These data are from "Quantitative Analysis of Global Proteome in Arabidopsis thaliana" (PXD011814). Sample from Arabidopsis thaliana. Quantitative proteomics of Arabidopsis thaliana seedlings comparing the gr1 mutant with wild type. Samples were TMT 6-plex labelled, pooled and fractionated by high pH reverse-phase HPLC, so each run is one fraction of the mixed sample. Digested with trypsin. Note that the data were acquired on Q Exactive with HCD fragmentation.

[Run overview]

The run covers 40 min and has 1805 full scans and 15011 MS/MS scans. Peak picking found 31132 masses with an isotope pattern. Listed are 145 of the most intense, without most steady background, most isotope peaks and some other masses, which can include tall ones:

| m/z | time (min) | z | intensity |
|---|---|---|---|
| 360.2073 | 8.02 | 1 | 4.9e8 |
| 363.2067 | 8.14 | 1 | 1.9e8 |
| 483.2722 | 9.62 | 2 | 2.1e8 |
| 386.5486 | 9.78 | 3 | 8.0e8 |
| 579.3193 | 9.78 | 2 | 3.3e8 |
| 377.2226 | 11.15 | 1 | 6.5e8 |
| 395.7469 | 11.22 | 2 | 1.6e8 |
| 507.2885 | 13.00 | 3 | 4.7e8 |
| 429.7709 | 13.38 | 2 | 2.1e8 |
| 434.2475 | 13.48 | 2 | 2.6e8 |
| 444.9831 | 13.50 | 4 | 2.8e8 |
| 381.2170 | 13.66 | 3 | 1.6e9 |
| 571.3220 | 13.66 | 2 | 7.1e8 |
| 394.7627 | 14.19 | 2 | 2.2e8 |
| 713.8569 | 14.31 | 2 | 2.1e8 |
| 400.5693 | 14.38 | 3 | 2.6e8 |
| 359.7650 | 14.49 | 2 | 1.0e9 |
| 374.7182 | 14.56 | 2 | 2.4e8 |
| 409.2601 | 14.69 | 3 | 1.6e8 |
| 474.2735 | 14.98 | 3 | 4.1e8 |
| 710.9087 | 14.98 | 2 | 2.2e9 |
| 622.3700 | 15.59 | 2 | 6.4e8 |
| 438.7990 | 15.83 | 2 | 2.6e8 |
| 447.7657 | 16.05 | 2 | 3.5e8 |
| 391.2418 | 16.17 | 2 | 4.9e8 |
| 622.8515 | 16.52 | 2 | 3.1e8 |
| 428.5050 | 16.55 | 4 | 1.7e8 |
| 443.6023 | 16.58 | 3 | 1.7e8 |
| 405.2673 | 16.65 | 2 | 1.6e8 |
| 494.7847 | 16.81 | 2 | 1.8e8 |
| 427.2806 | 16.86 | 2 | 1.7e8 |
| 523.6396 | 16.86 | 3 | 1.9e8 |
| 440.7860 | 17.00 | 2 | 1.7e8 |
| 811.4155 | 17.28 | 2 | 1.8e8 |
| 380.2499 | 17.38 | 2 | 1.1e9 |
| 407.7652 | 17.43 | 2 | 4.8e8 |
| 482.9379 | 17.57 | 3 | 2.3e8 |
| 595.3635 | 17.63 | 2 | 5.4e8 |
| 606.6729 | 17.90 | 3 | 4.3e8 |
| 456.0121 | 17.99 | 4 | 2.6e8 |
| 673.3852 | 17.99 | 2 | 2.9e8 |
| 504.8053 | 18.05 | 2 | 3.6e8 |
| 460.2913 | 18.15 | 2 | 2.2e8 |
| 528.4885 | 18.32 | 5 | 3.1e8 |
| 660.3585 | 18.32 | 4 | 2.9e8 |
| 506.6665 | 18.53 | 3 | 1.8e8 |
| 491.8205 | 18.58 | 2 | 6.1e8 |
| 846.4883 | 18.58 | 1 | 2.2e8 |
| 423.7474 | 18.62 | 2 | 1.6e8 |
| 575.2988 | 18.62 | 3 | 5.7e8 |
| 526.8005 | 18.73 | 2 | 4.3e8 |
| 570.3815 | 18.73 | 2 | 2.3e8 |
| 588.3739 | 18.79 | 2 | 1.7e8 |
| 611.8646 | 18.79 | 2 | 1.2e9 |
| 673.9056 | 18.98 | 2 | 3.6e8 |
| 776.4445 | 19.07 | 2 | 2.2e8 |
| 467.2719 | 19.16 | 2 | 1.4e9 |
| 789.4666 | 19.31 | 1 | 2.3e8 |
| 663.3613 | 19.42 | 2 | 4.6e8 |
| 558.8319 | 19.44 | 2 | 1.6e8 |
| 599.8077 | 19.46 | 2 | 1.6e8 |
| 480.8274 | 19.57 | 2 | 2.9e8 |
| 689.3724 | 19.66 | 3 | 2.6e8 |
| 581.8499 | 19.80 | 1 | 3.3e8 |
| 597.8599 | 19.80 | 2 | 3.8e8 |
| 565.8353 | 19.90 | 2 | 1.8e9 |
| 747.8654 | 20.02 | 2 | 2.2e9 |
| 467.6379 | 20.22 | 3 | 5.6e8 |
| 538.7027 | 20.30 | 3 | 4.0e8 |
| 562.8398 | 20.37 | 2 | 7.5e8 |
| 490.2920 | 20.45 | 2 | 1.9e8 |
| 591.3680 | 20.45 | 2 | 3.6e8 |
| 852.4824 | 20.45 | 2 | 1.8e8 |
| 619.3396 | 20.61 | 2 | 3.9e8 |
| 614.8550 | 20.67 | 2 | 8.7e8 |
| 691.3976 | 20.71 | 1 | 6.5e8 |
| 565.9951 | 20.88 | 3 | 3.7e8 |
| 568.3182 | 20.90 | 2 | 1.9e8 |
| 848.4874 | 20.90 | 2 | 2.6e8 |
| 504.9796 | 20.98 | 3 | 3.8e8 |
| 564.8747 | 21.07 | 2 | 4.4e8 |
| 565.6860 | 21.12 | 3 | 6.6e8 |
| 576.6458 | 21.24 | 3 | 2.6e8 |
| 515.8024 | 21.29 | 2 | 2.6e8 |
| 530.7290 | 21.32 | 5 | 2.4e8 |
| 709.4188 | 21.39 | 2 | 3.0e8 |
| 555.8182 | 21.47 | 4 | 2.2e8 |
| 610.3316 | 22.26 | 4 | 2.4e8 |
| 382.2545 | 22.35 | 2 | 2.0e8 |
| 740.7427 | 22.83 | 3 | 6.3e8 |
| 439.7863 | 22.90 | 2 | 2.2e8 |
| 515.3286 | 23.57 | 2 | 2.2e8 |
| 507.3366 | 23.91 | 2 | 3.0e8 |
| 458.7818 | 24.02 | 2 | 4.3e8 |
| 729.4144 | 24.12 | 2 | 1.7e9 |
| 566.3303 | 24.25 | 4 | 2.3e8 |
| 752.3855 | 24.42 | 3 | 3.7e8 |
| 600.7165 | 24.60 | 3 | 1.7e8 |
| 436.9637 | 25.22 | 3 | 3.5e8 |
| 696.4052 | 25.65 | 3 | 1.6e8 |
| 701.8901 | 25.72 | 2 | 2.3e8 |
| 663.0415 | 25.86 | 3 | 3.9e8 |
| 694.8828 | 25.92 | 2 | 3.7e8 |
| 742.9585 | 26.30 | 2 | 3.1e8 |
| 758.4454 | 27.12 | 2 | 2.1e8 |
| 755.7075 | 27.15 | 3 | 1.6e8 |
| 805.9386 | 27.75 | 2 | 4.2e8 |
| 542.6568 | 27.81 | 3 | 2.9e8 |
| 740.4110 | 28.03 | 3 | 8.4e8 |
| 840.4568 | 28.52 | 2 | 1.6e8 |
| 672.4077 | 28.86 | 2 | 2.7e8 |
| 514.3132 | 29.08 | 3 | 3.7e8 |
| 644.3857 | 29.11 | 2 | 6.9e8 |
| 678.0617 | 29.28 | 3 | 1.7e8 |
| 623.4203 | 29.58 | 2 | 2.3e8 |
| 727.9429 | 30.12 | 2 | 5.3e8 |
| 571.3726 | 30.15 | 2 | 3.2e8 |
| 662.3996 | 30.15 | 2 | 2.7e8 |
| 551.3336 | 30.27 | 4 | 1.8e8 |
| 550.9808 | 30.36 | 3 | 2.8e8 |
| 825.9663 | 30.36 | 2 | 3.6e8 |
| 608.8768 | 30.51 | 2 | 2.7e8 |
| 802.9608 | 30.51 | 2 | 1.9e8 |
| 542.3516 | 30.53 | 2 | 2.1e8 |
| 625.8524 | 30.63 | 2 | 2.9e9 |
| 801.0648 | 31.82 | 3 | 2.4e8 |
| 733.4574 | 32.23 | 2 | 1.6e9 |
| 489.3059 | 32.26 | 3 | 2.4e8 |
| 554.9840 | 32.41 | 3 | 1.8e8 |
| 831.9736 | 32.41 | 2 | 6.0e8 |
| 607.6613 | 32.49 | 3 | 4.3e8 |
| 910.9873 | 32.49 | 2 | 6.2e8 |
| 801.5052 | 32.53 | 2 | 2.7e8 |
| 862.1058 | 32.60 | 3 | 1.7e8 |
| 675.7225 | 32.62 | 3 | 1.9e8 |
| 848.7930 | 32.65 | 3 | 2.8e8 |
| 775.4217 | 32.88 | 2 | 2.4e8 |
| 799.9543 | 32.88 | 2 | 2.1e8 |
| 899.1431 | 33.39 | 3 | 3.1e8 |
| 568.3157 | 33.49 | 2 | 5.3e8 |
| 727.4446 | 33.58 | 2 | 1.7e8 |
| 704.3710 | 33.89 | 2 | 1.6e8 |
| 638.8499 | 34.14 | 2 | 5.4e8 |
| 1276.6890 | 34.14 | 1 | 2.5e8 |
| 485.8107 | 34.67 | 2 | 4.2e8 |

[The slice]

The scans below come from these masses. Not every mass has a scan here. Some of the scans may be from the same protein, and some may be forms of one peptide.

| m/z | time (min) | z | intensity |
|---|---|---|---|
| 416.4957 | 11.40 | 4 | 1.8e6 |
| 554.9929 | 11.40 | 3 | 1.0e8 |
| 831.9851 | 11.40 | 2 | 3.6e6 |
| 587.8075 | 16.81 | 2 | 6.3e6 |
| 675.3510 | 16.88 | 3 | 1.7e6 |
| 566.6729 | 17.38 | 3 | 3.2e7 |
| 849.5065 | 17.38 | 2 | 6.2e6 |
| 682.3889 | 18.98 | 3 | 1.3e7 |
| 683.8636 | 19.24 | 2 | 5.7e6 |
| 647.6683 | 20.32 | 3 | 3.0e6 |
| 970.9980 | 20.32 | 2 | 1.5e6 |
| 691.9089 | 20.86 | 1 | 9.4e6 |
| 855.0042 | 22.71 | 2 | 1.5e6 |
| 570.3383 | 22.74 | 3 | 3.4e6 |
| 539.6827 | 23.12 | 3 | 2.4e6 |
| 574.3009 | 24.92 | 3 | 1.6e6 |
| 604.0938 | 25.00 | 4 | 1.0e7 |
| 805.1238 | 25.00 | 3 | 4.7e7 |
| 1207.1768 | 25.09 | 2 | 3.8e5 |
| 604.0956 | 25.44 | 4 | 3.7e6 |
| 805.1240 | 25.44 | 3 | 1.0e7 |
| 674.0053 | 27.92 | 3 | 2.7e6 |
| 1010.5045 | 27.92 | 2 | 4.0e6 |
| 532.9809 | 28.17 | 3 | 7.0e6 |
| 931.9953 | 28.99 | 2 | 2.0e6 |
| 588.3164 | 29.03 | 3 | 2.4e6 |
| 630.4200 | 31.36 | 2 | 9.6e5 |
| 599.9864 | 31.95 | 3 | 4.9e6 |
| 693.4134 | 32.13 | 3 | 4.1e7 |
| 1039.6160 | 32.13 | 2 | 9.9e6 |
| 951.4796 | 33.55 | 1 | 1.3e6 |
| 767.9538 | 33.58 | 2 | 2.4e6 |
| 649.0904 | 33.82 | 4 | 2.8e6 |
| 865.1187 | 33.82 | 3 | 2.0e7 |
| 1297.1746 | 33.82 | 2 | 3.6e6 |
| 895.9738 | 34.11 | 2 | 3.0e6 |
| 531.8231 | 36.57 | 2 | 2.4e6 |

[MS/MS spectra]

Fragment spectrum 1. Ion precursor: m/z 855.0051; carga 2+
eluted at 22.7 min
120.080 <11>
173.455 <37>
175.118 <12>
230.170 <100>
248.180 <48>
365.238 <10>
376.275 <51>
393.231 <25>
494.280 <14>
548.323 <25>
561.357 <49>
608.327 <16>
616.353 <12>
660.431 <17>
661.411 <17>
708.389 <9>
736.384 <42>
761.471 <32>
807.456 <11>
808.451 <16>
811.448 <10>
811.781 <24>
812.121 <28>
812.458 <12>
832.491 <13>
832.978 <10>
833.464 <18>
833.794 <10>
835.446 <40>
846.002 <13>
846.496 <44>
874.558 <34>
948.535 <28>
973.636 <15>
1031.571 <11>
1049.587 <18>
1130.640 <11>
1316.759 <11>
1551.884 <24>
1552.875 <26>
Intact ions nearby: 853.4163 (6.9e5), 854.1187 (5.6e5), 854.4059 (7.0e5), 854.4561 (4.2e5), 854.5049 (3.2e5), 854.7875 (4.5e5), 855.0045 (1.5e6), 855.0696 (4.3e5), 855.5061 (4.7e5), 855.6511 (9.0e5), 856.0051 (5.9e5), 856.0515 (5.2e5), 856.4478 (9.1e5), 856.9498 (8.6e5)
Rank 1: [+229.1629]-YTNQVLTVGQK[+229.1629]
ID confidence: 0.99
Peak labels: 230.170 cleaved tag, 365.238 a1, 376.275 y1, 393.231 b1, 494.280 b2, 561.357 y3, 608.327 b3, 660.431 y4, 708.389 a4, 736.384 b4, 761.471 y5, 807.456 a5, 835.446 b5, 846.002 precursor-H2O++, 846.496 precursor-NH3++, 874.558 y6, 948.535 b6, 973.636 y7, 1031.571 b7-H2O, 1049.587 b7, 1130.640 b8-H2O, 1316.759 y10

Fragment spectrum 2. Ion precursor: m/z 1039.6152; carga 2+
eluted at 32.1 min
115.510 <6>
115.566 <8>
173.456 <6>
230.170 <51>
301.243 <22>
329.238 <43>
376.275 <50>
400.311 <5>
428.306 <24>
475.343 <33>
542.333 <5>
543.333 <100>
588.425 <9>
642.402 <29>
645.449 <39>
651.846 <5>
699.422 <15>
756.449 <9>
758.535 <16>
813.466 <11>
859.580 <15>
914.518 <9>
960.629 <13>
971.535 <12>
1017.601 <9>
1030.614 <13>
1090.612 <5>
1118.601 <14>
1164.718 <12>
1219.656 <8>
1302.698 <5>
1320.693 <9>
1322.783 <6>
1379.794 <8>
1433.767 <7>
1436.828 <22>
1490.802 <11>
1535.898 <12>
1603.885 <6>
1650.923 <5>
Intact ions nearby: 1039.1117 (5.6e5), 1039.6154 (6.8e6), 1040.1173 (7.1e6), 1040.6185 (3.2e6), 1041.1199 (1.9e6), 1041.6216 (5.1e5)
Rank 1: [+229.1629]-VVDVGGGTGFTTLGIVK[+229.1629]
ID confidence: 0.99
Peak labels: 230.170 cleaved tag, 301.243 a1, 329.238 b1, 376.275 y1, 400.311 a2, 428.306 b2, 475.343 y2, 543.333 b3, 588.425 y3, 642.402 b4, 645.449 y4, 699.422 b5, 756.449 b6, 758.535 y5, 813.466 b7, 859.580 y6, 914.518 b8, 960.629 y7, 971.535 b9, 1030.614 precursor-H2O++, 1090.612 a10, 1118.601 b10, 1164.718 y9, 1219.656 b11, 1302.698 b12-H2O, 1320.693 b12, 1322.783 y11, 1436.828 y13, 1490.802 b14, 1535.898 y14, 1603.885 b15, 1650.923 y15

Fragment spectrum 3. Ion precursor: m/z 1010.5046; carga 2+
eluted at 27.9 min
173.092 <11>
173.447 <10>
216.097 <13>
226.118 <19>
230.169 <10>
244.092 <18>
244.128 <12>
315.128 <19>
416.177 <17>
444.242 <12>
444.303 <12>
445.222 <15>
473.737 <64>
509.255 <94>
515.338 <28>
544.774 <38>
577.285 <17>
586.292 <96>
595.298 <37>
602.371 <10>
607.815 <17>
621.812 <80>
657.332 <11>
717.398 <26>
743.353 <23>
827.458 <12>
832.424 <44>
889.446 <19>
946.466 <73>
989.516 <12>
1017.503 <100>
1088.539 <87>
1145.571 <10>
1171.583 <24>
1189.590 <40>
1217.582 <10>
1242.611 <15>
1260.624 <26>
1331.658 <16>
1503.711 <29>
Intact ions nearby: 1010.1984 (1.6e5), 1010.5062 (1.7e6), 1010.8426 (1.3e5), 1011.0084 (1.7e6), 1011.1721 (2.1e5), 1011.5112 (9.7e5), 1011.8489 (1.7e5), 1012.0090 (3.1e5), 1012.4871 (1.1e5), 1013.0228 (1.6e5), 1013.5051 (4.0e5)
Rank 1: [+229.1629]-TLASDDGGAATAAGDLVSGAA
ID confidence: 0.99
Peak labels: 173.092 AT internal, 216.097 SGA internal, 226.118 AAT-H2O internal, 230.169 cleaved tag, 244.092 AGD internal, 244.128 AAT internal, 315.128 AAGD internal, 444.303 b2, 515.338 b3, 602.371 b4, 717.398 b5, 832.424 b6, 889.446 b7, 946.466 b8, 1017.503 b9, 1088.539 b10, 1171.583 b11-H2O, 1189.590 b11, 1242.611 b12-H2O, 1260.624 b12, 1331.658 b13, 1503.711 b15

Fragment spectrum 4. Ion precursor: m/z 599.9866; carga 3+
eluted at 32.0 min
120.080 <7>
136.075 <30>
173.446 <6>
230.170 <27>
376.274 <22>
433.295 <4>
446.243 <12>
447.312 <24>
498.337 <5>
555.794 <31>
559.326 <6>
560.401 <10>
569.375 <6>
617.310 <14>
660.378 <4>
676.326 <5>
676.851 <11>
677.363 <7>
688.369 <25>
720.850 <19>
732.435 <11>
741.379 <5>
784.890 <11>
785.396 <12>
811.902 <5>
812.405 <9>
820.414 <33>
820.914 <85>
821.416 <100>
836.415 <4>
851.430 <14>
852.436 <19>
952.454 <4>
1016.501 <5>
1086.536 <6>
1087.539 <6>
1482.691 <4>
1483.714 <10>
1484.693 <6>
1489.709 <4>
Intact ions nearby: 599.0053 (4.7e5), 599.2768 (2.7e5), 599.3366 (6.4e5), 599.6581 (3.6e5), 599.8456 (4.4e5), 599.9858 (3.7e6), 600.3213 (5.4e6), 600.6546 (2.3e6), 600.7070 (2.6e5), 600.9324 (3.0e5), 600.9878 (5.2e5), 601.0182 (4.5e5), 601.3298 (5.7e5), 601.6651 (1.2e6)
Rank 1: unidentified

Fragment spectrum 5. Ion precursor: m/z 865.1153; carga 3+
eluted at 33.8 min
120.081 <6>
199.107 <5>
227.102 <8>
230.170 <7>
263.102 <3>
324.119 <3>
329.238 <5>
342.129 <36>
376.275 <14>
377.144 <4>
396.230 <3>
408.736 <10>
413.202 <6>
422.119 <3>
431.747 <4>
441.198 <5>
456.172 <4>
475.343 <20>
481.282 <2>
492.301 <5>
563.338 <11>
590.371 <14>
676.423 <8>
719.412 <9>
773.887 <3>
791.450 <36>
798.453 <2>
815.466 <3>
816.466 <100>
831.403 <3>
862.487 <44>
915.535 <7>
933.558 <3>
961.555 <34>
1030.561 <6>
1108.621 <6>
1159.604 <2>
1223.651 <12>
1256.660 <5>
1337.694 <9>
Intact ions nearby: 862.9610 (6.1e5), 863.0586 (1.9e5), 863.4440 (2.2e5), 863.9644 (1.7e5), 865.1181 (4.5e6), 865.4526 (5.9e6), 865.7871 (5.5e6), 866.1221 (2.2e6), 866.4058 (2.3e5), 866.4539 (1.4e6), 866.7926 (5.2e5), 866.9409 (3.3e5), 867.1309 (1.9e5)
Rank 1: [+229.1629]-VYALDAVFDNPEDVPEDVK[+229.1629]
ID confidence: 0.99
Peak labels: 120.081 imm(F), 199.107 PE-CO internal, 227.102 PE internal, 230.170 cleaved tag, 263.102 FD internal, 324.119 PED-H2O internal, 329.238 b1, 342.129 PED internal, 376.275 y1, 377.144 FDN internal, 408.736 y5++, 441.198 PEDV internal, 456.172 DNPE internal, 475.343 y2, 492.301 b2, 563.338 b3, 590.371 y3, 676.423 b4, 719.412 y4, 791.450 b5, 798.453 y5-H2O, 816.466 y5, 862.487 b6, 915.535 y6, 933.558 a7, 961.555 b7, 1030.561 y7, 1108.621 b8, 1159.604 y8, 1223.651 b9, 1256.660 y9, 1337.694 b10

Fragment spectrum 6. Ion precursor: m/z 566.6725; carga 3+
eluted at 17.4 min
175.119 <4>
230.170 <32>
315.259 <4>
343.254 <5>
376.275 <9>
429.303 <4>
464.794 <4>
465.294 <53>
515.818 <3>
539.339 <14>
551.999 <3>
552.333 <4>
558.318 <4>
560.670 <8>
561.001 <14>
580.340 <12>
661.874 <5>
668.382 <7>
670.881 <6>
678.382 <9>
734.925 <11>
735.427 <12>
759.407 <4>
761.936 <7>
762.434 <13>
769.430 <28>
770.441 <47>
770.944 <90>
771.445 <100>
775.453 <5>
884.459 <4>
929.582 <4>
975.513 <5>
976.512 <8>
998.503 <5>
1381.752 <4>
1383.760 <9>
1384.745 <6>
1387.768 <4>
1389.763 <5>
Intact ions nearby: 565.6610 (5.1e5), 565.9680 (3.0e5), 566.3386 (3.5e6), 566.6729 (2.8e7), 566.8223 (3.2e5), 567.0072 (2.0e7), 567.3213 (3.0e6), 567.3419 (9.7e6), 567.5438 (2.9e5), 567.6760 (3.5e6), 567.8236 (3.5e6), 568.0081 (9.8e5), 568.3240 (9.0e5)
Rank 1: [+229.1629]-LK[+229.1629]NDTEYK[+229.1629]
ID confidence: 0.99
Peak labels: 230.170 cleaved tag, 315.259 a1, 343.254 b1, 376.275 y1, 465.294 b4++, 515.818 b5++, 539.339 y2, 560.670 precursor-H2O+++, 561.001 precursor-NH3+++, 580.340 b6++, 661.874 b7++, 668.382 y3, 678.382 y7++, 769.430 y4, 884.459 y5, 929.582 b4, 998.503 y6

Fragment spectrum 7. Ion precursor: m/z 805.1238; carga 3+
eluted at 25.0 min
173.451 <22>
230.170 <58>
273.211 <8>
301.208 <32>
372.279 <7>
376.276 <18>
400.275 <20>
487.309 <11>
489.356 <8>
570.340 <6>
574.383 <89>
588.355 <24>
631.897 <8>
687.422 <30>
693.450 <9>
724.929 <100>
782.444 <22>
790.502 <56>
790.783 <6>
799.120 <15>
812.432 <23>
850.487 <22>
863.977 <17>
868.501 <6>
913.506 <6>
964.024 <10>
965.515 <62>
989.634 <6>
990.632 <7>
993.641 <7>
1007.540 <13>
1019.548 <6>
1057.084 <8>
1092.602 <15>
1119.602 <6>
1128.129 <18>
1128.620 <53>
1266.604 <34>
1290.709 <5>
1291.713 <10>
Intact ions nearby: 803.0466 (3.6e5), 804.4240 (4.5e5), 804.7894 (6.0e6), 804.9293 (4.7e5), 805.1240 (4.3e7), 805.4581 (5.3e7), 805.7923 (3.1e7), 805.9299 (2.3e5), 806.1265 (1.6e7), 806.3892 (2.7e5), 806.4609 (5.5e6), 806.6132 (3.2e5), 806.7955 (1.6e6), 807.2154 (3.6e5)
Rank 1: [+229.1629]-AVSTVYN[+0.9840]GEDK[+229.1629]PGFLK[+229.1629]
ID confidence: 0.99
Peak labels: 230.170 cleaved tag, 273.211 a1, 301.208 b1, 372.279 a2, 376.276 y1, 400.275 b2, 487.309 b3, 489.356 y2, 570.340 b4-H2O, 574.383 y6++, 588.355 b4, 631.897 y7++, 687.422 b5, 693.450 y4, 724.929 y9++, 782.444 y10++, 790.502 y5, 799.120 precursor-H2O+++, 812.432 b11++, 850.487 b6, 863.977 y11++, 913.506 y12++, 964.024 y13++, 965.515 b7, 1007.540 y14++, 1019.548 b15++, 1057.084 y15++, 1266.604 b10

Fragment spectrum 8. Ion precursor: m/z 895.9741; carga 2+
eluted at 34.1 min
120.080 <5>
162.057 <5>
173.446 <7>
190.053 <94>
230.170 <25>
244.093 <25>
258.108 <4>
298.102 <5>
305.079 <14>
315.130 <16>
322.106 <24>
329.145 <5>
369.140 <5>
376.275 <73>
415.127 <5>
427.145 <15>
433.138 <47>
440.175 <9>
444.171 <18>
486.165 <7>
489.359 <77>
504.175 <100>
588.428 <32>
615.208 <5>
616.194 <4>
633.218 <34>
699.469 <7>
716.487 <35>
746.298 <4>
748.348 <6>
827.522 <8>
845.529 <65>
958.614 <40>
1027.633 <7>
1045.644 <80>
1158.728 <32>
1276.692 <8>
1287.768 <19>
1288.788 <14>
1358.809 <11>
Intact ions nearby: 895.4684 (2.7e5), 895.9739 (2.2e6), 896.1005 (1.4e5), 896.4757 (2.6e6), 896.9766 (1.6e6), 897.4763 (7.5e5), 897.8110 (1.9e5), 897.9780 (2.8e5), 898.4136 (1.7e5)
Rank 1: [+42.0106]-M[+15.9949]DQAELSIEQVLK[+229.1629]
ID confidence: 0.99
Peak labels: 162.057 a1, 190.053 b1, 230.170 cleaved tag, 244.093 DQ internal, 258.108 EQ internal, 305.079 b2, 315.130 DQA internal, 329.145 QAE internal, 369.140 b3-CH4SO, 376.275 y1, 415.127 b3-H2O, 433.138 b3, 440.175 b4-CH4SO, 444.171 DQAE internal, 486.165 b4-H2O, 489.359 y2, 504.175 b4, 588.428 y3, 615.208 b5-H2O, 616.194 b5-NH3, 633.218 b5, 716.487 y4, 746.298 b6, 827.522 y5-H2O, 845.529 y5, 958.614 y6, 1027.633 y7-H2O, 1045.644 y7, 1158.728 y8, 1287.768 y9, 1358.809 y10

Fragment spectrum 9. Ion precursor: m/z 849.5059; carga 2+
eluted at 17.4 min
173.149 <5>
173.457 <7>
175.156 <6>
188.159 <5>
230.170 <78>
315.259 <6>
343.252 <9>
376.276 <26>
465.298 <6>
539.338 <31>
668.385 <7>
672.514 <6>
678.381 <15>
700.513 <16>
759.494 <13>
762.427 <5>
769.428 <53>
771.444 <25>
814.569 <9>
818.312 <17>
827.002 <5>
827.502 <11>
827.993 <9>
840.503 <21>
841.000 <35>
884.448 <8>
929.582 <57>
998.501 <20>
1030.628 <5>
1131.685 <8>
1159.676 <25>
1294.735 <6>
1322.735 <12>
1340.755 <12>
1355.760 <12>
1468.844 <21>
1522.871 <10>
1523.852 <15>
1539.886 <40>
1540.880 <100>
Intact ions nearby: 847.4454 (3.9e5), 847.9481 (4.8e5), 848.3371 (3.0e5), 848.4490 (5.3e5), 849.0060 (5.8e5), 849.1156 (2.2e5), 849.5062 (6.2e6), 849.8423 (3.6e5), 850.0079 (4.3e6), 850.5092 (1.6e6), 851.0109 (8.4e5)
Same neutral mass as scan 6, in a different charge state and at about the same time. The peaks in common include scan 6's b4++, y1, y2, y3, y4, y5, y6 and y7++.
Rank 1: [+229.1629]-LK[+229.1629]NDTEYK[+229.1629]
ID confidence: 0.99
Peak labels: 230.170 cleaved tag, 315.259 a1, 343.252 b1, 376.276 y1, 465.298 b4++, 539.338 y2, 668.385 y3, 672.514 a2, 678.381 y7++, 700.513 b2, 769.428 y4, 840.503 precursor-H2O++, 841.000 precursor-NH3++, 884.448 y5, 929.582 b4, 998.501 y6, 1030.628 b5, 1159.676 b6, 1294.735 a7, 1322.735 b7, 1355.760 y7

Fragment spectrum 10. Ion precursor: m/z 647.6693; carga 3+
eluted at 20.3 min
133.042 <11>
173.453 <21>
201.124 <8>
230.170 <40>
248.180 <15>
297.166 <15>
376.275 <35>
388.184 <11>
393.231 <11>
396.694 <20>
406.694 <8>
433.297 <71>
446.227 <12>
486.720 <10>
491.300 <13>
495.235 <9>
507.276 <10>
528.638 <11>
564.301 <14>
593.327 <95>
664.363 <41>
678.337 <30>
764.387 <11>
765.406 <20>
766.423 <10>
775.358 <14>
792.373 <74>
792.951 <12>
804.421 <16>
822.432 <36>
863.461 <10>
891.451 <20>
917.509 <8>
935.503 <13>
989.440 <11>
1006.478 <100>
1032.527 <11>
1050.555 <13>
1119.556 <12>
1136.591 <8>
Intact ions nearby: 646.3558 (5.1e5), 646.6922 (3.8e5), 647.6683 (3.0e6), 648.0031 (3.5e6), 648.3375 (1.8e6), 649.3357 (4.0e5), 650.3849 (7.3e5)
Rank 1: [+229.1629]-YNGNNVDLGTAC[+57.0215]GK[+229.1629]
ID confidence: 0.99
Peak labels: 133.042 imm(C(cam)), 230.170 cleaved tag, 297.166 y3++, 376.275 y1, 393.231 b1, 433.297 y2, 507.276 b2, 564.301 b3, 593.327 y3, 664.363 y4, 678.337 b4, 764.387 a5, 765.406 y5, 775.358 b5-NH3, 792.373 b5, 804.421 y6-H2O, 822.432 y6, 863.461 a6, 891.451 b6, 917.509 y7-H2O, 935.503 y7, 989.440 b7-NH3, 1006.478 b7, 1032.527 y8-H2O, 1050.555 y8, 1119.556 b8

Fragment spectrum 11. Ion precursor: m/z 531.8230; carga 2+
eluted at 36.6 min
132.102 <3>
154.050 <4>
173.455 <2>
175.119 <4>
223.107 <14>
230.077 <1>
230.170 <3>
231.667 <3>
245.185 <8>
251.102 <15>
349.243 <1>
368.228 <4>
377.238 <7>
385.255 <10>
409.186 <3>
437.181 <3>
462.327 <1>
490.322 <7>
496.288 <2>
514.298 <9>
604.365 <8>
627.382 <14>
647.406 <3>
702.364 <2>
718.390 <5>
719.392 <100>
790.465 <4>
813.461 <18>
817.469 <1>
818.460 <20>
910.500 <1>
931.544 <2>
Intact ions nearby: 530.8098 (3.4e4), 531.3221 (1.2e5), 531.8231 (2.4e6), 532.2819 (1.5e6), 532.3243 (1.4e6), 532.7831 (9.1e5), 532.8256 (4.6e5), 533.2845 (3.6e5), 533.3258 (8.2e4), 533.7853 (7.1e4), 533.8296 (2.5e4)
Rank 1: [+229.1629]-FINDVLL
ID confidence: 0.99
Peak labels: 132.102 y1, 230.077 ND internal, 230.170 cleaved tag, 245.185 y2, 349.243 a1, 377.238 b1, 462.327 a2, 490.322 b2, 604.365 b3, 702.364 b4-NH3, 719.392 b4, 790.465 a5, 818.460 b5, 931.544 b6

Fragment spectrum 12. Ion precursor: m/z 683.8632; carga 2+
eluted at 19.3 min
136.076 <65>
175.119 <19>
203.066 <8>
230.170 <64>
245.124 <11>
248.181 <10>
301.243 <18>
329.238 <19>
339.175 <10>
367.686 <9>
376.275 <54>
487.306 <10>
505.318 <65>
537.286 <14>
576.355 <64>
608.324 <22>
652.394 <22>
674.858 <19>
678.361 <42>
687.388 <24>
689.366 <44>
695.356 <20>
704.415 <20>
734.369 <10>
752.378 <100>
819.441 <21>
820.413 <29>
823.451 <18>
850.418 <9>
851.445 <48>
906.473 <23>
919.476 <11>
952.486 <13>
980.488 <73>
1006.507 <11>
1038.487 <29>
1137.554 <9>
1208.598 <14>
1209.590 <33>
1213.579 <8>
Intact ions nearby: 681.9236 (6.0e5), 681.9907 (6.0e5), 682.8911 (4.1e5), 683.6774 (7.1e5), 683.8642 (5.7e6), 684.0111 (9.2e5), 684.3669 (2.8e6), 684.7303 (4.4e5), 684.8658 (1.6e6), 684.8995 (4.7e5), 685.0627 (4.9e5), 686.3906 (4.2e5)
Rank 1: [+229.1629]-VSTGDMVSVSR
ID confidence: 0.99
Peak labels: 175.119 y1, 230.170 cleaved tag, 245.124 y2-NH3, 301.243 a1, 329.238 b1, 674.858 precursor-H2O++, 678.361 y6, 689.366 b5, 820.413 b6, 919.476 b7, 1006.507 b8, 1038.487 y10
Looks chimeric with: [+229.1629]-SYGASGVEYSDQAEK[+229.1629]/3 at m/z 683.68, with 376.275 y1, 505.318 y2, 537.286 b3, 576.355 y3, 608.324 b4, 695.356 b5, 704.415 y4, 752.378 b6, 819.441 y5, 851.445 b7, 906.473 y6, 980.488 b8

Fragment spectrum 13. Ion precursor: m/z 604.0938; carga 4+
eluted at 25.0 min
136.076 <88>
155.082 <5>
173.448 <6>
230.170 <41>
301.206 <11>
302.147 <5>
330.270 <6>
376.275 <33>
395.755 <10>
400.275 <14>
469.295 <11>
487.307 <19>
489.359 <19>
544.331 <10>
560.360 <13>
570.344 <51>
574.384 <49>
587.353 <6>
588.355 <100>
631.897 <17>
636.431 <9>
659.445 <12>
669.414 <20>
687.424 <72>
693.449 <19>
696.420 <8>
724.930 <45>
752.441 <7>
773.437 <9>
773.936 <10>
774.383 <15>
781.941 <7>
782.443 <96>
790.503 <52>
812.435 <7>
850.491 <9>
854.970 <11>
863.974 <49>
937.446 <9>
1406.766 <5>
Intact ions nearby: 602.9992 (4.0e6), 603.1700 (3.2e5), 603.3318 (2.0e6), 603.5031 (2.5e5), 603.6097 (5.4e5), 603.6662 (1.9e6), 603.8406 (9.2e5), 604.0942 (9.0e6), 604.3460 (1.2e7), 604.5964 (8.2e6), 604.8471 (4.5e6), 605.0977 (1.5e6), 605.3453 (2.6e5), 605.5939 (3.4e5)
The same neutral mass as scan 7, at another charge and at about the same time. Shared peaks include that scan's y2, y4, y5, y6++, y7++, y9++, y10++ and y11++.
Rank 1: [+229.1629]-AVSTVYN[+0.9840]GEDK[+229.1629]PGFLK[+229.1629]
ID confidence: 0.99
Peak labels: 136.076 imm(Y), 155.082 PG internal, 230.170 cleaved tag, 301.206 b1, 302.147 PGF internal, 376.275 y1, 395.755 y5++, 400.275 b2, 469.295 b3-H2O, 487.307 b3, 489.359 y2, 560.360 a4, 570.344 b4-H2O, 574.384 y6++, 588.355 b4, 631.897 y7++, 636.431 y3, 669.414 b5-H2O, 687.424 b5, 693.449 y4, 696.420 y8++, 724.930 y9++, 773.437 y10-H2O++, 773.936 y10-NH3++, 782.443 y10++, 790.503 y5, 812.435 b11++, 850.491 b6, 854.970 y11-H2O++, 863.974 y11++

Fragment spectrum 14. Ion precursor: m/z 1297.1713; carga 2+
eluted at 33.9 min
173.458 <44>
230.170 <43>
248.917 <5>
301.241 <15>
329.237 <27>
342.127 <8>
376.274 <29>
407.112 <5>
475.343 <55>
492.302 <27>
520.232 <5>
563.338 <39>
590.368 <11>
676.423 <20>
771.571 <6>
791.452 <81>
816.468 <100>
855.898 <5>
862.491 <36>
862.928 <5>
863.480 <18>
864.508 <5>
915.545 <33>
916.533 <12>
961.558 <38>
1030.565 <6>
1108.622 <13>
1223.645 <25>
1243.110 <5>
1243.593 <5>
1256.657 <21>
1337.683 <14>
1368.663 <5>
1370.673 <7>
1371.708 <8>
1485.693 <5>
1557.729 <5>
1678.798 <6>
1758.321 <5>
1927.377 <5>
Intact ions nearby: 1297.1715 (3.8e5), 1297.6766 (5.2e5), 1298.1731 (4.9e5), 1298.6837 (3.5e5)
Same neutral mass as scan 5, at another charge and at about the same time. The peaks in common include that scan's b10, y1, y2, y3, y5, y6, y7 and y9.
Rank 1: [+229.1629]-VYALDAVFDNPEDVPEDVK[+229.1629]
ID confidence: 0.99
Peak labels: 230.170 cleaved tag, 301.241 a1, 329.237 b1, 342.127 PED internal, 376.274 y1, 475.343 y2, 492.302 b2, 563.338 b3, 590.368 y3, 676.423 b4, 791.452 b5, 816.468 y5, 862.491 b6, 915.545 y6, 961.558 b7, 1030.565 y7, 1108.622 b8, 1223.645 b9, 1256.657 y9, 1337.683 b10, 1370.673 y10, 1678.798 b13

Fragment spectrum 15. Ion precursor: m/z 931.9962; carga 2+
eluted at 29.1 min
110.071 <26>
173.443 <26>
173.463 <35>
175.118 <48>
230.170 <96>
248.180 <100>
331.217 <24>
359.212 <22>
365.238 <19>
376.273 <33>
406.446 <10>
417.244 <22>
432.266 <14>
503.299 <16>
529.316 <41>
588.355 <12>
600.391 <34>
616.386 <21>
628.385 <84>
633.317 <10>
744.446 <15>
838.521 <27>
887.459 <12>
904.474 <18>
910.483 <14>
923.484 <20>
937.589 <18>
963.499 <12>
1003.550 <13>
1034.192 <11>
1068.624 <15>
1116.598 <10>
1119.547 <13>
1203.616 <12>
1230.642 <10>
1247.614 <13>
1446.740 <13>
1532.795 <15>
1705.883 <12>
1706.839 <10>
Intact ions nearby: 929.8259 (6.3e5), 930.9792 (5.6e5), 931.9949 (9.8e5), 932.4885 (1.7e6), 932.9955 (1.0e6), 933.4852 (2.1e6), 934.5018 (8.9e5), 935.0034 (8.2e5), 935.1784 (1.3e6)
Rank 1: [+229.1629]-TTALQC[+57.0215]VLNTDIER
ID confidence: 0.99
Peak labels: 175.118 y1, 230.170 cleaved tag, 331.217 b1, 417.244 y3, 432.266 b2, 503.299 b3, 616.386 b4, 633.317 y5, 744.446 b5, 887.459 b6-NH3, 904.474 b6, 923.484 precursor-NH3++, 1003.550 b7, 1119.547 y9, 1247.614 y10, 1446.740 b11, 1532.795 y13

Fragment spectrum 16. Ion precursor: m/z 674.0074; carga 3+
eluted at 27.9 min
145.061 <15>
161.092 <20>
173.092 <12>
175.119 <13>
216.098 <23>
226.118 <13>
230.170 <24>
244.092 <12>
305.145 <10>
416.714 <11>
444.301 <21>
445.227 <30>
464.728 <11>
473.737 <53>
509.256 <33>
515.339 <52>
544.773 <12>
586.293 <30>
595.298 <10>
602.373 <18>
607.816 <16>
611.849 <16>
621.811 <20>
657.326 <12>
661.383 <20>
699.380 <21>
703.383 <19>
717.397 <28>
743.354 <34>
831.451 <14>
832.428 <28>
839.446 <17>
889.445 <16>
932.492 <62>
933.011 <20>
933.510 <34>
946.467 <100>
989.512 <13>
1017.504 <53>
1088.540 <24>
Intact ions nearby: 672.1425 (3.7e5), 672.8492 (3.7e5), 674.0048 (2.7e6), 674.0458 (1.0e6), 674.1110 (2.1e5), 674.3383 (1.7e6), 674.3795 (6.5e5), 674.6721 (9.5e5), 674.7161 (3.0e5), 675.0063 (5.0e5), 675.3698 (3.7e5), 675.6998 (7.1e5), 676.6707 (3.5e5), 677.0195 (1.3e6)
Same neutral mass as scan 3, at another charge and at about the same time. The peaks in common include scan 3's b3, b4, b5, b6, b7, b8, b9 and b10.
Rank 1: [+229.1629]-TLASDDGGAATAAGDLVSGAA
ID confidence: 0.99
Peak labels: 161.092 y2, 216.098 SGA internal, 230.170 cleaved tag, 244.092 AGD internal, 305.145 y4, 444.301 b2, 515.339 b3, 602.373 b4, 699.380 b5-H2O, 717.397 b5, 832.428 b6, 889.445 b7, 946.467 b8, 989.512 a9, 1017.504 b9, 1088.540 b10

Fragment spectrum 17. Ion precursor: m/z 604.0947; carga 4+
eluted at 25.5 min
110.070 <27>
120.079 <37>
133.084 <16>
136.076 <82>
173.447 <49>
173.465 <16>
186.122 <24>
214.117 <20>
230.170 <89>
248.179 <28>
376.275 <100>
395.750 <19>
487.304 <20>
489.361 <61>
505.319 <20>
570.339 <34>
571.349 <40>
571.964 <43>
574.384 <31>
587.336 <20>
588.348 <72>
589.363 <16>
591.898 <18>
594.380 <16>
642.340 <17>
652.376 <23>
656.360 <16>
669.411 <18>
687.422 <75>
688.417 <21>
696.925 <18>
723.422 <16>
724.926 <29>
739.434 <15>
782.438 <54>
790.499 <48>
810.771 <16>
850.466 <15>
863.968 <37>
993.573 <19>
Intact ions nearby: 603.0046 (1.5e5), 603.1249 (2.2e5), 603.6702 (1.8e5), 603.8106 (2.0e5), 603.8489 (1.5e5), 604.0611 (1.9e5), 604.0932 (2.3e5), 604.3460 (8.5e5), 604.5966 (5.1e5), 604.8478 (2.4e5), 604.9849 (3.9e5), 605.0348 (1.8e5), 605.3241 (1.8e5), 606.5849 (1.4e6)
The same neutral mass as scan 7, in a different charge state. Shared peaks include scan 7's b5, y1, y2, y5, y6++, y9++, y10++ and y11++.
Rank 1: [+229.1629]-AVSTVYN[+0.9840]GEDK[+229.1629]PGFLK[+229.1629]
ID confidence: 0.90
Peak labels: 120.079 imm(F), 136.076 imm(Y), 230.170 cleaved tag, 376.275 y1, 395.750 y5++, 487.304 b3, 489.361 y2, 570.339 b4-H2O, 574.384 y6++, 588.348 b4, 669.411 b5-H2O, 687.422 b5, 724.926 y9++, 782.438 y10++, 790.499 y5, 863.968 y11++

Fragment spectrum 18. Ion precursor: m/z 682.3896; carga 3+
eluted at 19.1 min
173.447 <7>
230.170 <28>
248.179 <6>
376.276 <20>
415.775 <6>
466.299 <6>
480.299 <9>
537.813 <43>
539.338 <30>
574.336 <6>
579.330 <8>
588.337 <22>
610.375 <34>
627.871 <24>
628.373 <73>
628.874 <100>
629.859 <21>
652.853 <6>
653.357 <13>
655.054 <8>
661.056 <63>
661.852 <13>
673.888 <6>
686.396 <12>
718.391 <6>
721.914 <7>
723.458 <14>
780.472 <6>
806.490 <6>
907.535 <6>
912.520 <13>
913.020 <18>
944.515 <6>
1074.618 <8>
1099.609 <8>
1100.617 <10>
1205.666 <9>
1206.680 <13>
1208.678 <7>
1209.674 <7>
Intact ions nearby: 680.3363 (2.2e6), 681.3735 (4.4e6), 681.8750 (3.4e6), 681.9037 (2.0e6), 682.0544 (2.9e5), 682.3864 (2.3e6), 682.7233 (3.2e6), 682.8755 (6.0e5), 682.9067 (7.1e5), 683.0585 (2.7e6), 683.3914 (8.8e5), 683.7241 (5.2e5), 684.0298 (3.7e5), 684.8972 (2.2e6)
Rank 1: [+229.1629]-K[+229.1629]TAAEDTM[+15.9949]LAYK[+229.1629]
ID confidence: 0.50
Other contenders: [+229.1629]-K[+229.1629]TAAEDTM[+15.9949]IAYK[+229.1629] (0.50)
Peak labels (best match): 230.170 cleaved tag, 376.276 y1, 415.775 b4++, 480.299 b5++, 537.813 b6++, 539.338 y2, 579.330 b7-H2O++, 588.337 b7++, 610.375 y3, 652.853 b8-H2O++, 661.056 precursor-CH4SO+++, 661.852 b8++, 718.391 b9++, 723.458 y4, 806.490 y5-CH4SO, 1074.618 b6

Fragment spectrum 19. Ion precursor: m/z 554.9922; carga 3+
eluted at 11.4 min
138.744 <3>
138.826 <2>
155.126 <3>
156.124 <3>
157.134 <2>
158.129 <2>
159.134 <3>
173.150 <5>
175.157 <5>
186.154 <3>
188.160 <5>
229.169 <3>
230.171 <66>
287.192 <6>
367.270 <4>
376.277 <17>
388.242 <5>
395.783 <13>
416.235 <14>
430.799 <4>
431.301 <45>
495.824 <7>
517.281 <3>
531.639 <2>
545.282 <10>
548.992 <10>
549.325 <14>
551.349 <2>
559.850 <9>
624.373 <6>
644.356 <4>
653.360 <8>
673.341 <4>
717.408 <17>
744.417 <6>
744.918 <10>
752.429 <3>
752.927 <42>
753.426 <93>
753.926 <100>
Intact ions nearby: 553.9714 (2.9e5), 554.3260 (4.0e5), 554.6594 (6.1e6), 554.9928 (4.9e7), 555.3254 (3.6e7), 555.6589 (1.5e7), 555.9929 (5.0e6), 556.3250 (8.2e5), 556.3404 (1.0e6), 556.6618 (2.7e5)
Rank 1: [+229.1629]-GEEQEAGK[+229.1629]K[+229.1629]
ID confidence: 0.99
Peak labels: 230.171 cleaved tag, 287.192 b1, 367.270 y2++, 376.277 y1, 388.242 a2, 395.783 y3++, 416.235 b2, 431.301 y4++, 495.824 y5++, 517.281 a3, 545.282 b3, 548.992 precursor-H2O+++, 549.325 precursor-NH3+++, 559.850 y6++, 624.373 y7++, 644.356 b8++, 673.341 b4

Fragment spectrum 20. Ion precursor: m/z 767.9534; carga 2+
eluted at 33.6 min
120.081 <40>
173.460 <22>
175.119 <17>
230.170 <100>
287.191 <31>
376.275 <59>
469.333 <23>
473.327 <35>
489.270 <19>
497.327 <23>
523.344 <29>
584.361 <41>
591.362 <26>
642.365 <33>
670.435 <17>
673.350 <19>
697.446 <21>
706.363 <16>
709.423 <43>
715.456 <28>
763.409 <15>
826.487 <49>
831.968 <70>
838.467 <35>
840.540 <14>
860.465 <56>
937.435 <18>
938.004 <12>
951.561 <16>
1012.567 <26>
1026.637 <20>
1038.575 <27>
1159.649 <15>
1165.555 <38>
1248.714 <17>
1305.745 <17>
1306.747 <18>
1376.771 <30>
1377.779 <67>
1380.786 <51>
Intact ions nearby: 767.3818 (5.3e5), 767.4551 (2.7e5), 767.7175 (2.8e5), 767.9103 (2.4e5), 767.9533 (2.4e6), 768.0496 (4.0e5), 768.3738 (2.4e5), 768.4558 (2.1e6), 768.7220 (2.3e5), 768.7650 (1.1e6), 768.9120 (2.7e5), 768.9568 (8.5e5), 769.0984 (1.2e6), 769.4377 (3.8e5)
Rank 1: [+229.1629]-GPISIEWFK[+229.1629]
ID confidence: 0.99
Peak labels: 120.081 imm(F), 230.170 cleaved tag, 287.191 b1, 376.275 y1, 469.333 a3, 497.327 b3, 523.344 y2, 584.361 b4, 697.446 b5, 709.423 y3, 826.487 b6, 838.467 y4, 951.561 y5, 1012.567 b7, 1038.575 y6, 1159.649 b8, 1248.714 y8

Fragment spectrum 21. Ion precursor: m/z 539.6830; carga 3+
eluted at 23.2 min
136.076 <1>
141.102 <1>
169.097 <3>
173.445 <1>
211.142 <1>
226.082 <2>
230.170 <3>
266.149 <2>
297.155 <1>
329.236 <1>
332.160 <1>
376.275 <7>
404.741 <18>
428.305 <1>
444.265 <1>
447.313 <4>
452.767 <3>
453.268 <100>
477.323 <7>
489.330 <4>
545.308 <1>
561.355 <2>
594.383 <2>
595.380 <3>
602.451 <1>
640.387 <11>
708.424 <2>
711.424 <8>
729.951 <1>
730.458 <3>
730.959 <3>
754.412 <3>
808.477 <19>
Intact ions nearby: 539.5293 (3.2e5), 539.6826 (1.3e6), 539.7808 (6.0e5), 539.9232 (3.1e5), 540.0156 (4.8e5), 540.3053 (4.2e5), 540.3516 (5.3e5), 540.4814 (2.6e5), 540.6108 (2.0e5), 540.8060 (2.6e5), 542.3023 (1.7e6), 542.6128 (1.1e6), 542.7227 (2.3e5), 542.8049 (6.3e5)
Rank 1: [+229.1629]-VVPDFPK[+229.1629]K[+229.1629]
ID confidence: 0.70
Peak labels: 230.170 cleaved tag, 329.236 b1, 376.275 y1, 428.305 b2, 489.330 y4++, 640.387 b4

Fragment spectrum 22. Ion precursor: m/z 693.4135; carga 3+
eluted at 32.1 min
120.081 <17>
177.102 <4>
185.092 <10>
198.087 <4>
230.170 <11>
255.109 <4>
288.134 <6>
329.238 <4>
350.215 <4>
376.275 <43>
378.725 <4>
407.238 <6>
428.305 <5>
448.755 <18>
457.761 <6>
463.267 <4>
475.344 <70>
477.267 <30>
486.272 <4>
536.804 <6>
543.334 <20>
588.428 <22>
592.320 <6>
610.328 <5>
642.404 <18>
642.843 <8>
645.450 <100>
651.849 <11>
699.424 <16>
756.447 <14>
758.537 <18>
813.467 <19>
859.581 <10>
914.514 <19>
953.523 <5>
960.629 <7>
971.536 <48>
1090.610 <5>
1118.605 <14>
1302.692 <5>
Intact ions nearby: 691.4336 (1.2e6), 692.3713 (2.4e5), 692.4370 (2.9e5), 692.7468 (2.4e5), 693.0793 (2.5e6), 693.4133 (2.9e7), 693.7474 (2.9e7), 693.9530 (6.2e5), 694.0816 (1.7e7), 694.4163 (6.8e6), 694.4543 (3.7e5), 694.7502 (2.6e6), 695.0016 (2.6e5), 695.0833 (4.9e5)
Same neutral mass as scan 2, at another charge and at about the same time. Shared peaks include that scan's b10, y1, y2, y3, y4, y5, y6 and y7.
Rank 1: [+229.1629]-VVDVGGGTGFTTLGIVK[+229.1629]
ID confidence: 0.99
Peak labels: 120.081 imm(F), 230.170 cleaved tag, 329.238 b1, 376.275 y1, 428.305 b2, 475.344 y2, 543.334 b3, 588.428 y3, 642.404 b4, 645.450 y4, 699.424 b5, 756.447 b6, 758.537 y5, 813.467 b7, 859.581 y6, 914.514 b8, 953.523 b9-H2O, 960.629 y7, 971.536 b9, 1090.610 a10, 1118.605 b10, 1302.692 b12-H2O

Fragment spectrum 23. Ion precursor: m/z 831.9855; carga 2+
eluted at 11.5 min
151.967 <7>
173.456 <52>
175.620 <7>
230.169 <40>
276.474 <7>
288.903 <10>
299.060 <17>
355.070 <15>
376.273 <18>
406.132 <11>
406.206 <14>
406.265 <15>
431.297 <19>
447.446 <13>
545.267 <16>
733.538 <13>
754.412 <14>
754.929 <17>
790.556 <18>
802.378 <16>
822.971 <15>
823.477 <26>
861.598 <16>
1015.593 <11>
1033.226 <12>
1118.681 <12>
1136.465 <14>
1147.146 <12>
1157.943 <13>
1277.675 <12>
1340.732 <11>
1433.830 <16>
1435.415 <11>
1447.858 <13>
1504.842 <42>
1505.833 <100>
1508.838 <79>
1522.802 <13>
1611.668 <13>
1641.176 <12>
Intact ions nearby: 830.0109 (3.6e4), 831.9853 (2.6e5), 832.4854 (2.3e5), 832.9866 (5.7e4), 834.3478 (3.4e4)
Rank 1: [+229.1629]-GEEQEAGK[+229.1629]K[+229.1629]
ID confidence: 0.99
Peak labels: 230.169 cleaved tag, 376.273 y1, 431.297 y4++, 545.267 b3, 733.538 y2, 790.556 y3, 802.378 b5, 822.971 precursor-H2O++, 823.477 precursor-NH3++, 861.598 y4, 1118.681 y6

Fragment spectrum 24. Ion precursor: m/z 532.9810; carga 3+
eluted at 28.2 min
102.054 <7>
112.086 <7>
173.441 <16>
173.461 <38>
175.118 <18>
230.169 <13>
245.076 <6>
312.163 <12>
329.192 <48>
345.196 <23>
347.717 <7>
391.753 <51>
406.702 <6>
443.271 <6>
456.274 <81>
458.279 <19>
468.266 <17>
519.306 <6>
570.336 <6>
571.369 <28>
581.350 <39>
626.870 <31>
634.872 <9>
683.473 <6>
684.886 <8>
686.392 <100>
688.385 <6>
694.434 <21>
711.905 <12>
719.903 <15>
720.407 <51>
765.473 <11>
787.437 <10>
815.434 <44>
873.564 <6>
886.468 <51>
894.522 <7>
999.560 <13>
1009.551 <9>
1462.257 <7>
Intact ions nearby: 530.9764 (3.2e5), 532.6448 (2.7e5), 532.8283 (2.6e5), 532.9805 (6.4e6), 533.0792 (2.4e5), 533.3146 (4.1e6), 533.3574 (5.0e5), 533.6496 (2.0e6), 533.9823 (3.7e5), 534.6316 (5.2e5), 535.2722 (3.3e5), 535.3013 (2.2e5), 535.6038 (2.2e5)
Rank 1: [+229.1629]-DLLDEALLRPGR
ID confidence: 0.99
Peak labels: 102.054 imm(E), 112.086 imm(R-NH3), 175.118 y1, 230.169 cleaved tag, 245.076 DE internal, 312.163 y3-NH3, 329.192 y3, 345.196 b1, 347.717 y6-NH3++, 391.753 y7++, 456.274 y8++, 458.279 b2, 468.266 y4-NH3, 570.336 y10++, 571.369 b3, 581.350 y5-NH3, 626.870 y11++, 634.872 b9++, 686.392 b4, 694.434 y6-NH3, 711.905 b11++, 765.473 y7-NH3, 787.437 a5, 815.434 b5, 886.468 b6, 894.522 y8-NH3, 999.560 b7, 1009.551 y9-NH3

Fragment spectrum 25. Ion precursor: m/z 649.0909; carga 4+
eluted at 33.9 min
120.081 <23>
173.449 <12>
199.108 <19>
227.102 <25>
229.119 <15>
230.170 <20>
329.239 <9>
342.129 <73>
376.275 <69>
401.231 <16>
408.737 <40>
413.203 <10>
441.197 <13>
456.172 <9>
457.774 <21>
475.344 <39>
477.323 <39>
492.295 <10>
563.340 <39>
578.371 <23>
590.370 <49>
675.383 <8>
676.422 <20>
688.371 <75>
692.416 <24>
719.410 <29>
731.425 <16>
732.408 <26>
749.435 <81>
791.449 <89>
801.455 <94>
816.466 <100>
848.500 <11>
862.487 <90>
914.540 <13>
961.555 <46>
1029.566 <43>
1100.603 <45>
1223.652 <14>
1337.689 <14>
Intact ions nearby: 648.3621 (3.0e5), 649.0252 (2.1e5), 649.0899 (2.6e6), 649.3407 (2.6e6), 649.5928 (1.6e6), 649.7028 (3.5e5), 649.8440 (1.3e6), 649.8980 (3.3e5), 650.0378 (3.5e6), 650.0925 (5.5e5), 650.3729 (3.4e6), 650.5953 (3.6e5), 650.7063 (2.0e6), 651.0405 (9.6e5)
Same neutral mass as scan 14, at another charge and at about the same time. The peaks in common include scan 14's b6, b7, b9, b10, y1, y2, y3 and y5.
Rank 1: [+229.1629]-VYALDAVFDNPEDVPEDVK[+229.1629]
ID confidence: 0.99
Peak labels: 120.081 imm(F), 199.108 PE-CO internal, 227.102 PE internal, 229.119 LD internal, 230.170 cleaved tag, 329.239 b1, 342.129 PED internal, 376.275 y1, 408.737 y5++, 441.197 PEDV internal, 456.172 DNPE internal, 475.344 y2, 563.340 b3, 590.370 y3, 676.422 b4, 719.410 y4, 791.449 b5, 816.466 y5, 862.487 b6, 961.555 b7, 1223.652 b9, 1337.689 b10

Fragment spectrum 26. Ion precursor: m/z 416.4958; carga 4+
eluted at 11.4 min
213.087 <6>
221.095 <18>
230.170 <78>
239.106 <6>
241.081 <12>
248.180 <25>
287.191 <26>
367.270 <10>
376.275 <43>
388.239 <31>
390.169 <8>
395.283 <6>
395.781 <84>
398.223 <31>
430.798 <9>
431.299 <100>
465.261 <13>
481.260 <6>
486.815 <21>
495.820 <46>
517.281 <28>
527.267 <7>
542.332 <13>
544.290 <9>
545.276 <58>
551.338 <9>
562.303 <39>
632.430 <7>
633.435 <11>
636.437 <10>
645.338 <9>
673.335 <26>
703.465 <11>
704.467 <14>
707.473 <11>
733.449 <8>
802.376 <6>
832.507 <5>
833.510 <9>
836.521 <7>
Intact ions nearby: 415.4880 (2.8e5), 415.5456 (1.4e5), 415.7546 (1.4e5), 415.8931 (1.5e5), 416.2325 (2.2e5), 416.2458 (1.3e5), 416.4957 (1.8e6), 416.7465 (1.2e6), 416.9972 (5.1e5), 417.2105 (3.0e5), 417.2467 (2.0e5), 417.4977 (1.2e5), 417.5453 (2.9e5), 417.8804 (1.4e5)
The same neutral mass as scan 19, in a different charge state and at about the same time. The peaks in common include scan 19's b1, b3, b4, y1, y2++, y3++, y4++ and y5++.
Rank 1: [+229.1629]-GEEQEAGK[+229.1629]K[+229.1629]
ID confidence: 0.99
Peak labels: 230.170 cleaved tag, 287.191 b1, 367.270 y2++, 376.275 y1, 388.239 a2, 395.781 y3++, 398.223 b2-H2O, 431.299 y4++, 486.815 y5-H2O++, 495.820 y5++, 517.281 a3, 527.267 b3-H2O, 545.276 b3, 551.338 y6-NH3++, 645.338 a4, 673.335 b4, 802.376 b5

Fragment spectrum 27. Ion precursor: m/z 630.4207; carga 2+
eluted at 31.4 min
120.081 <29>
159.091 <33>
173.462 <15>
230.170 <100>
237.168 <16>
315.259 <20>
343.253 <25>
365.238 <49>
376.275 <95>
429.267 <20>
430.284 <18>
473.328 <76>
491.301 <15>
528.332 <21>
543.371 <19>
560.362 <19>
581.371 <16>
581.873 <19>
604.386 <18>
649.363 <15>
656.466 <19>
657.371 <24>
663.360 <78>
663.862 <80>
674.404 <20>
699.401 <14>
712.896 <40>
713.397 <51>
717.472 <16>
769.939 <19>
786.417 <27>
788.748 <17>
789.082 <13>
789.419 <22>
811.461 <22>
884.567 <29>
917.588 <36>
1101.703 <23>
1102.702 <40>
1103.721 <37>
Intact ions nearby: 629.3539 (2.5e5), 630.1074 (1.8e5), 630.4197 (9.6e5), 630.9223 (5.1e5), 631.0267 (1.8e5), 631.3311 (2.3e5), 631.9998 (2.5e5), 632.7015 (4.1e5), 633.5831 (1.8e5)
Rank 1: [+229.1629]-ISLLIDK[+229.1629]
ID confidence: 0.98
Peak labels: 230.170 cleaved tag, 315.259 a1, 343.253 b1, 376.275 y1, 430.284 b2, 491.301 y2, 543.371 b3, 604.386 y3, 717.472 y4, 884.567 b6, 917.588 y6

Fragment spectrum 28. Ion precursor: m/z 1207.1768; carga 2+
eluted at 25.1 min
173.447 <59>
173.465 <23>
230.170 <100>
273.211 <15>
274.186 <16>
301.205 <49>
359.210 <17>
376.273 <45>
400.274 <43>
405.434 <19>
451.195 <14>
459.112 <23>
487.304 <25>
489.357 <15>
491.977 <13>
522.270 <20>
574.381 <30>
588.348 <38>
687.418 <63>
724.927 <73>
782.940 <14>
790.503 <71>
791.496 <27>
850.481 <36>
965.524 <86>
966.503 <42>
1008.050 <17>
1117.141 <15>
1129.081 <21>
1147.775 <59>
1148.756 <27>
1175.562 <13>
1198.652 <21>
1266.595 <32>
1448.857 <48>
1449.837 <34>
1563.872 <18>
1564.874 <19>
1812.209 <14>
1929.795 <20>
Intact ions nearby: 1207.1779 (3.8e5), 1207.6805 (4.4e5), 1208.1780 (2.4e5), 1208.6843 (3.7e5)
The same neutral mass as scan 13, at another charge and at about the same time. Shared peaks include scan 13's b3, b4, b5, b6, y1, y2, y5 and y9++.
Rank 1: [+229.1629]-AVSTVYN[+0.9840]GEDK[+229.1629]PGFLK[+229.1629]
ID confidence: 0.99
Peak labels: 230.170 cleaved tag, 273.211 a1, 301.205 b1, 376.273 y1, 400.274 b2, 487.304 b3, 489.357 y2, 588.348 b4, 687.418 b5, 724.927 y9++, 790.503 y5, 850.481 b6, 1198.652 precursor-NH3++, 1266.595 b10, 1448.857 y9, 1563.872 y10, 1564.874 y10 M+1

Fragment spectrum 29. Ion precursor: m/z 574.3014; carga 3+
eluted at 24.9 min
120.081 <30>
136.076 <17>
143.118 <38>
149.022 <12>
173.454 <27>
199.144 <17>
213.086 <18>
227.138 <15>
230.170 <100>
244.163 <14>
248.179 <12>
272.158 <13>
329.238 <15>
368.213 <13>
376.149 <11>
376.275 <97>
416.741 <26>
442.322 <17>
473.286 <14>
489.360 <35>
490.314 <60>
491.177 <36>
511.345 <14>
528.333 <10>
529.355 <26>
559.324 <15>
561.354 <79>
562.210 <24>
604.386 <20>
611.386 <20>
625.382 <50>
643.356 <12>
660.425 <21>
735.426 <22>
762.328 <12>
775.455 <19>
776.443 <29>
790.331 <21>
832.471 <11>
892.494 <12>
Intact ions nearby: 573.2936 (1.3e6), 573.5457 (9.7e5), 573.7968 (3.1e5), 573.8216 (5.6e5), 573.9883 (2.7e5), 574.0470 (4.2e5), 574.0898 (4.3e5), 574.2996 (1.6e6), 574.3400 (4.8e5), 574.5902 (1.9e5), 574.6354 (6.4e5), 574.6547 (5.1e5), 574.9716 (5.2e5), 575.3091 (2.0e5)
Rank 1: no peptide assigned

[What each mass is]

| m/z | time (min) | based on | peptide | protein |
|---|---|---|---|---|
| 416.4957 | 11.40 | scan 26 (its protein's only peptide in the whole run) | [+229.1629]-GEEQEAGK[+229.1629]K[+229.1629] | GSTU20 (or a close relative) (rests on one peptide) |
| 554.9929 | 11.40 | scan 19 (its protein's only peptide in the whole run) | [+229.1629]-GEEQEAGK[+229.1629]K[+229.1629] | GSTU20 (or a close relative) (rests on one peptide) |
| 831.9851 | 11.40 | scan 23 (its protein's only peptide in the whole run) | [+229.1629]-GEEQEAGK[+229.1629]K[+229.1629] | GSTU20 (or a close relative) (rests on one peptide) |
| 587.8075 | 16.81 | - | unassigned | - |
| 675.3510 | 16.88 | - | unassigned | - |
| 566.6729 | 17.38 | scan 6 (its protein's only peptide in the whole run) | [+229.1629]-LK[+229.1629]NDTEYK[+229.1629] | RPS7B (rests on one peptide) |
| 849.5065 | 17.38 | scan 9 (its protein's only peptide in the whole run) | [+229.1629]-LK[+229.1629]NDTEYK[+229.1629] | RPS7B (rests on one peptide) |
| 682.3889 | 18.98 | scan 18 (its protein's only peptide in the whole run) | [+229.1629]-K[+229.1629]TAAEDTM[+15.9949]LAYK[+229.1629] (I or L uncertain) | GRF6 (or a close relative) (rests on one peptide) |
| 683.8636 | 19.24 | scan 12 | [+229.1629]-VSTGDMVSVSR | NSF |
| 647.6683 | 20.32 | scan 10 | [+229.1629]-YNGNNVDLGTAC[+57.0215]GK[+229.1629] | RPL30B (or a close relative) |
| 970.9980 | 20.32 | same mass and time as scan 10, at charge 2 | [+229.1629]-YNGNNVDLGTAC[+57.0215]GK[+229.1629] | RPL30B (or a close relative) |
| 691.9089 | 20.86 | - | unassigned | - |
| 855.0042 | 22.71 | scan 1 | [+229.1629]-YTNQVLTVGQK[+229.1629] | NSF |
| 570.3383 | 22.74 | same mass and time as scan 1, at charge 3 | [+229.1629]-YTNQVLTVGQK[+229.1629] | NSF |
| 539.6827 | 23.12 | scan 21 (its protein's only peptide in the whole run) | [+229.1629]-VVPDFPK[+229.1629]K[+229.1629] (uncertain) | APT3 (or a close relative), if the peptide is right (rests on one peptide) |
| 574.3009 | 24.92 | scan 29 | unassigned | - |
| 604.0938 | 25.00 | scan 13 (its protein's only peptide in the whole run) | [+229.1629]-AVSTVYN[+0.9840]GEDK[+229.1629]PGFLK[+229.1629] | STR4 (rests on one peptide) |
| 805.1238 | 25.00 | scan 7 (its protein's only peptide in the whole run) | [+229.1629]-AVSTVYN[+0.9840]GEDK[+229.1629]PGFLK[+229.1629] | STR4 (rests on one peptide) |
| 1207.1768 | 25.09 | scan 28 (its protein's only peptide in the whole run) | [+229.1629]-AVSTVYN[+0.9840]GEDK[+229.1629]PGFLK[+229.1629] | STR4 (rests on one peptide) |
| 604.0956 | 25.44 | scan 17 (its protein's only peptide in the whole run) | [+229.1629]-AVSTVYN[+0.9840]GEDK[+229.1629]PGFLK[+229.1629] | STR4 (rests on one peptide) |
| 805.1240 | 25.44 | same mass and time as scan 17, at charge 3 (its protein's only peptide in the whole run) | [+229.1629]-AVSTVYN[+0.9840]GEDK[+229.1629]PGFLK[+229.1629] | STR4 (rests on one peptide) |
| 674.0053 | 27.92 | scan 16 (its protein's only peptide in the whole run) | [+229.1629]-TLASDDGGAATAAGDLVSGAA | PSRP6 (rests on one peptide) |
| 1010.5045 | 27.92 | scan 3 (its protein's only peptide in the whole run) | [+229.1629]-TLASDDGGAATAAGDLVSGAA | PSRP6 (rests on one peptide) |
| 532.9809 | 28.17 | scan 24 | [+229.1629]-DLLDEALLRPGR | NSF |
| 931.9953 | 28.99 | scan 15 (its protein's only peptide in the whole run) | [+229.1629]-TTALQC[+57.0215]VLNTDIER | ABCF3 (rests on one peptide) |
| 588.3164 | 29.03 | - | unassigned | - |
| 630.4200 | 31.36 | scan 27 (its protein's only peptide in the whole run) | [+229.1629]-ISLLIDK[+229.1629] | Amine oxidase domain-containing protein (A0A654FBA2) (rests on one peptide) |
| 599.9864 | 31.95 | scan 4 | unassigned | - |
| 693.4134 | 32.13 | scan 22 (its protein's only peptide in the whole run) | [+229.1629]-VVDVGGGTGFTTLGIVK[+229.1629] | VTE3 (rests on one peptide) |
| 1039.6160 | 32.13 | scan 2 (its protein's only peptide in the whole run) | [+229.1629]-VVDVGGGTGFTTLGIVK[+229.1629] | VTE3 (rests on one peptide) |
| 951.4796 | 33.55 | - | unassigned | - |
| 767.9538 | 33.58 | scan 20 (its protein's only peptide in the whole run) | [+229.1629]-GPISIEWFK[+229.1629] | ACS (rests on one peptide) |
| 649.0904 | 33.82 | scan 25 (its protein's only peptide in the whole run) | [+229.1629]-VYALDAVFDNPEDVPEDVK[+229.1629] | MOD1 (rests on one peptide) |
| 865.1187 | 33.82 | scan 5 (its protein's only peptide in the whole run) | [+229.1629]-VYALDAVFDNPEDVPEDVK[+229.1629] | MOD1 (rests on one peptide) |
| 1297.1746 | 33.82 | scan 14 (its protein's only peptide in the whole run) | [+229.1629]-VYALDAVFDNPEDVPEDVK[+229.1629] | MOD1 (rests on one peptide) |
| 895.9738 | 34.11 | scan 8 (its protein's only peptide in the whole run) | [+42.0106]-M[+15.9949]DQAELSIEQVLK[+229.1629] | VHA-H (rests on one peptide) |
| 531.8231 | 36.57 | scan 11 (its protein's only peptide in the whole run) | [+229.1629]-FINDVLL | Maf-like protein (A0A1P8BDL4) (rests on one peptide) |

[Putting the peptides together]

- Scans 1, 12 and 24: 3 peptides of Vesicle-fusing ATPase (NSF, Q9M0Y8). These scans cover residues 81-91, 132-142 and 374-385 of its 742 residues.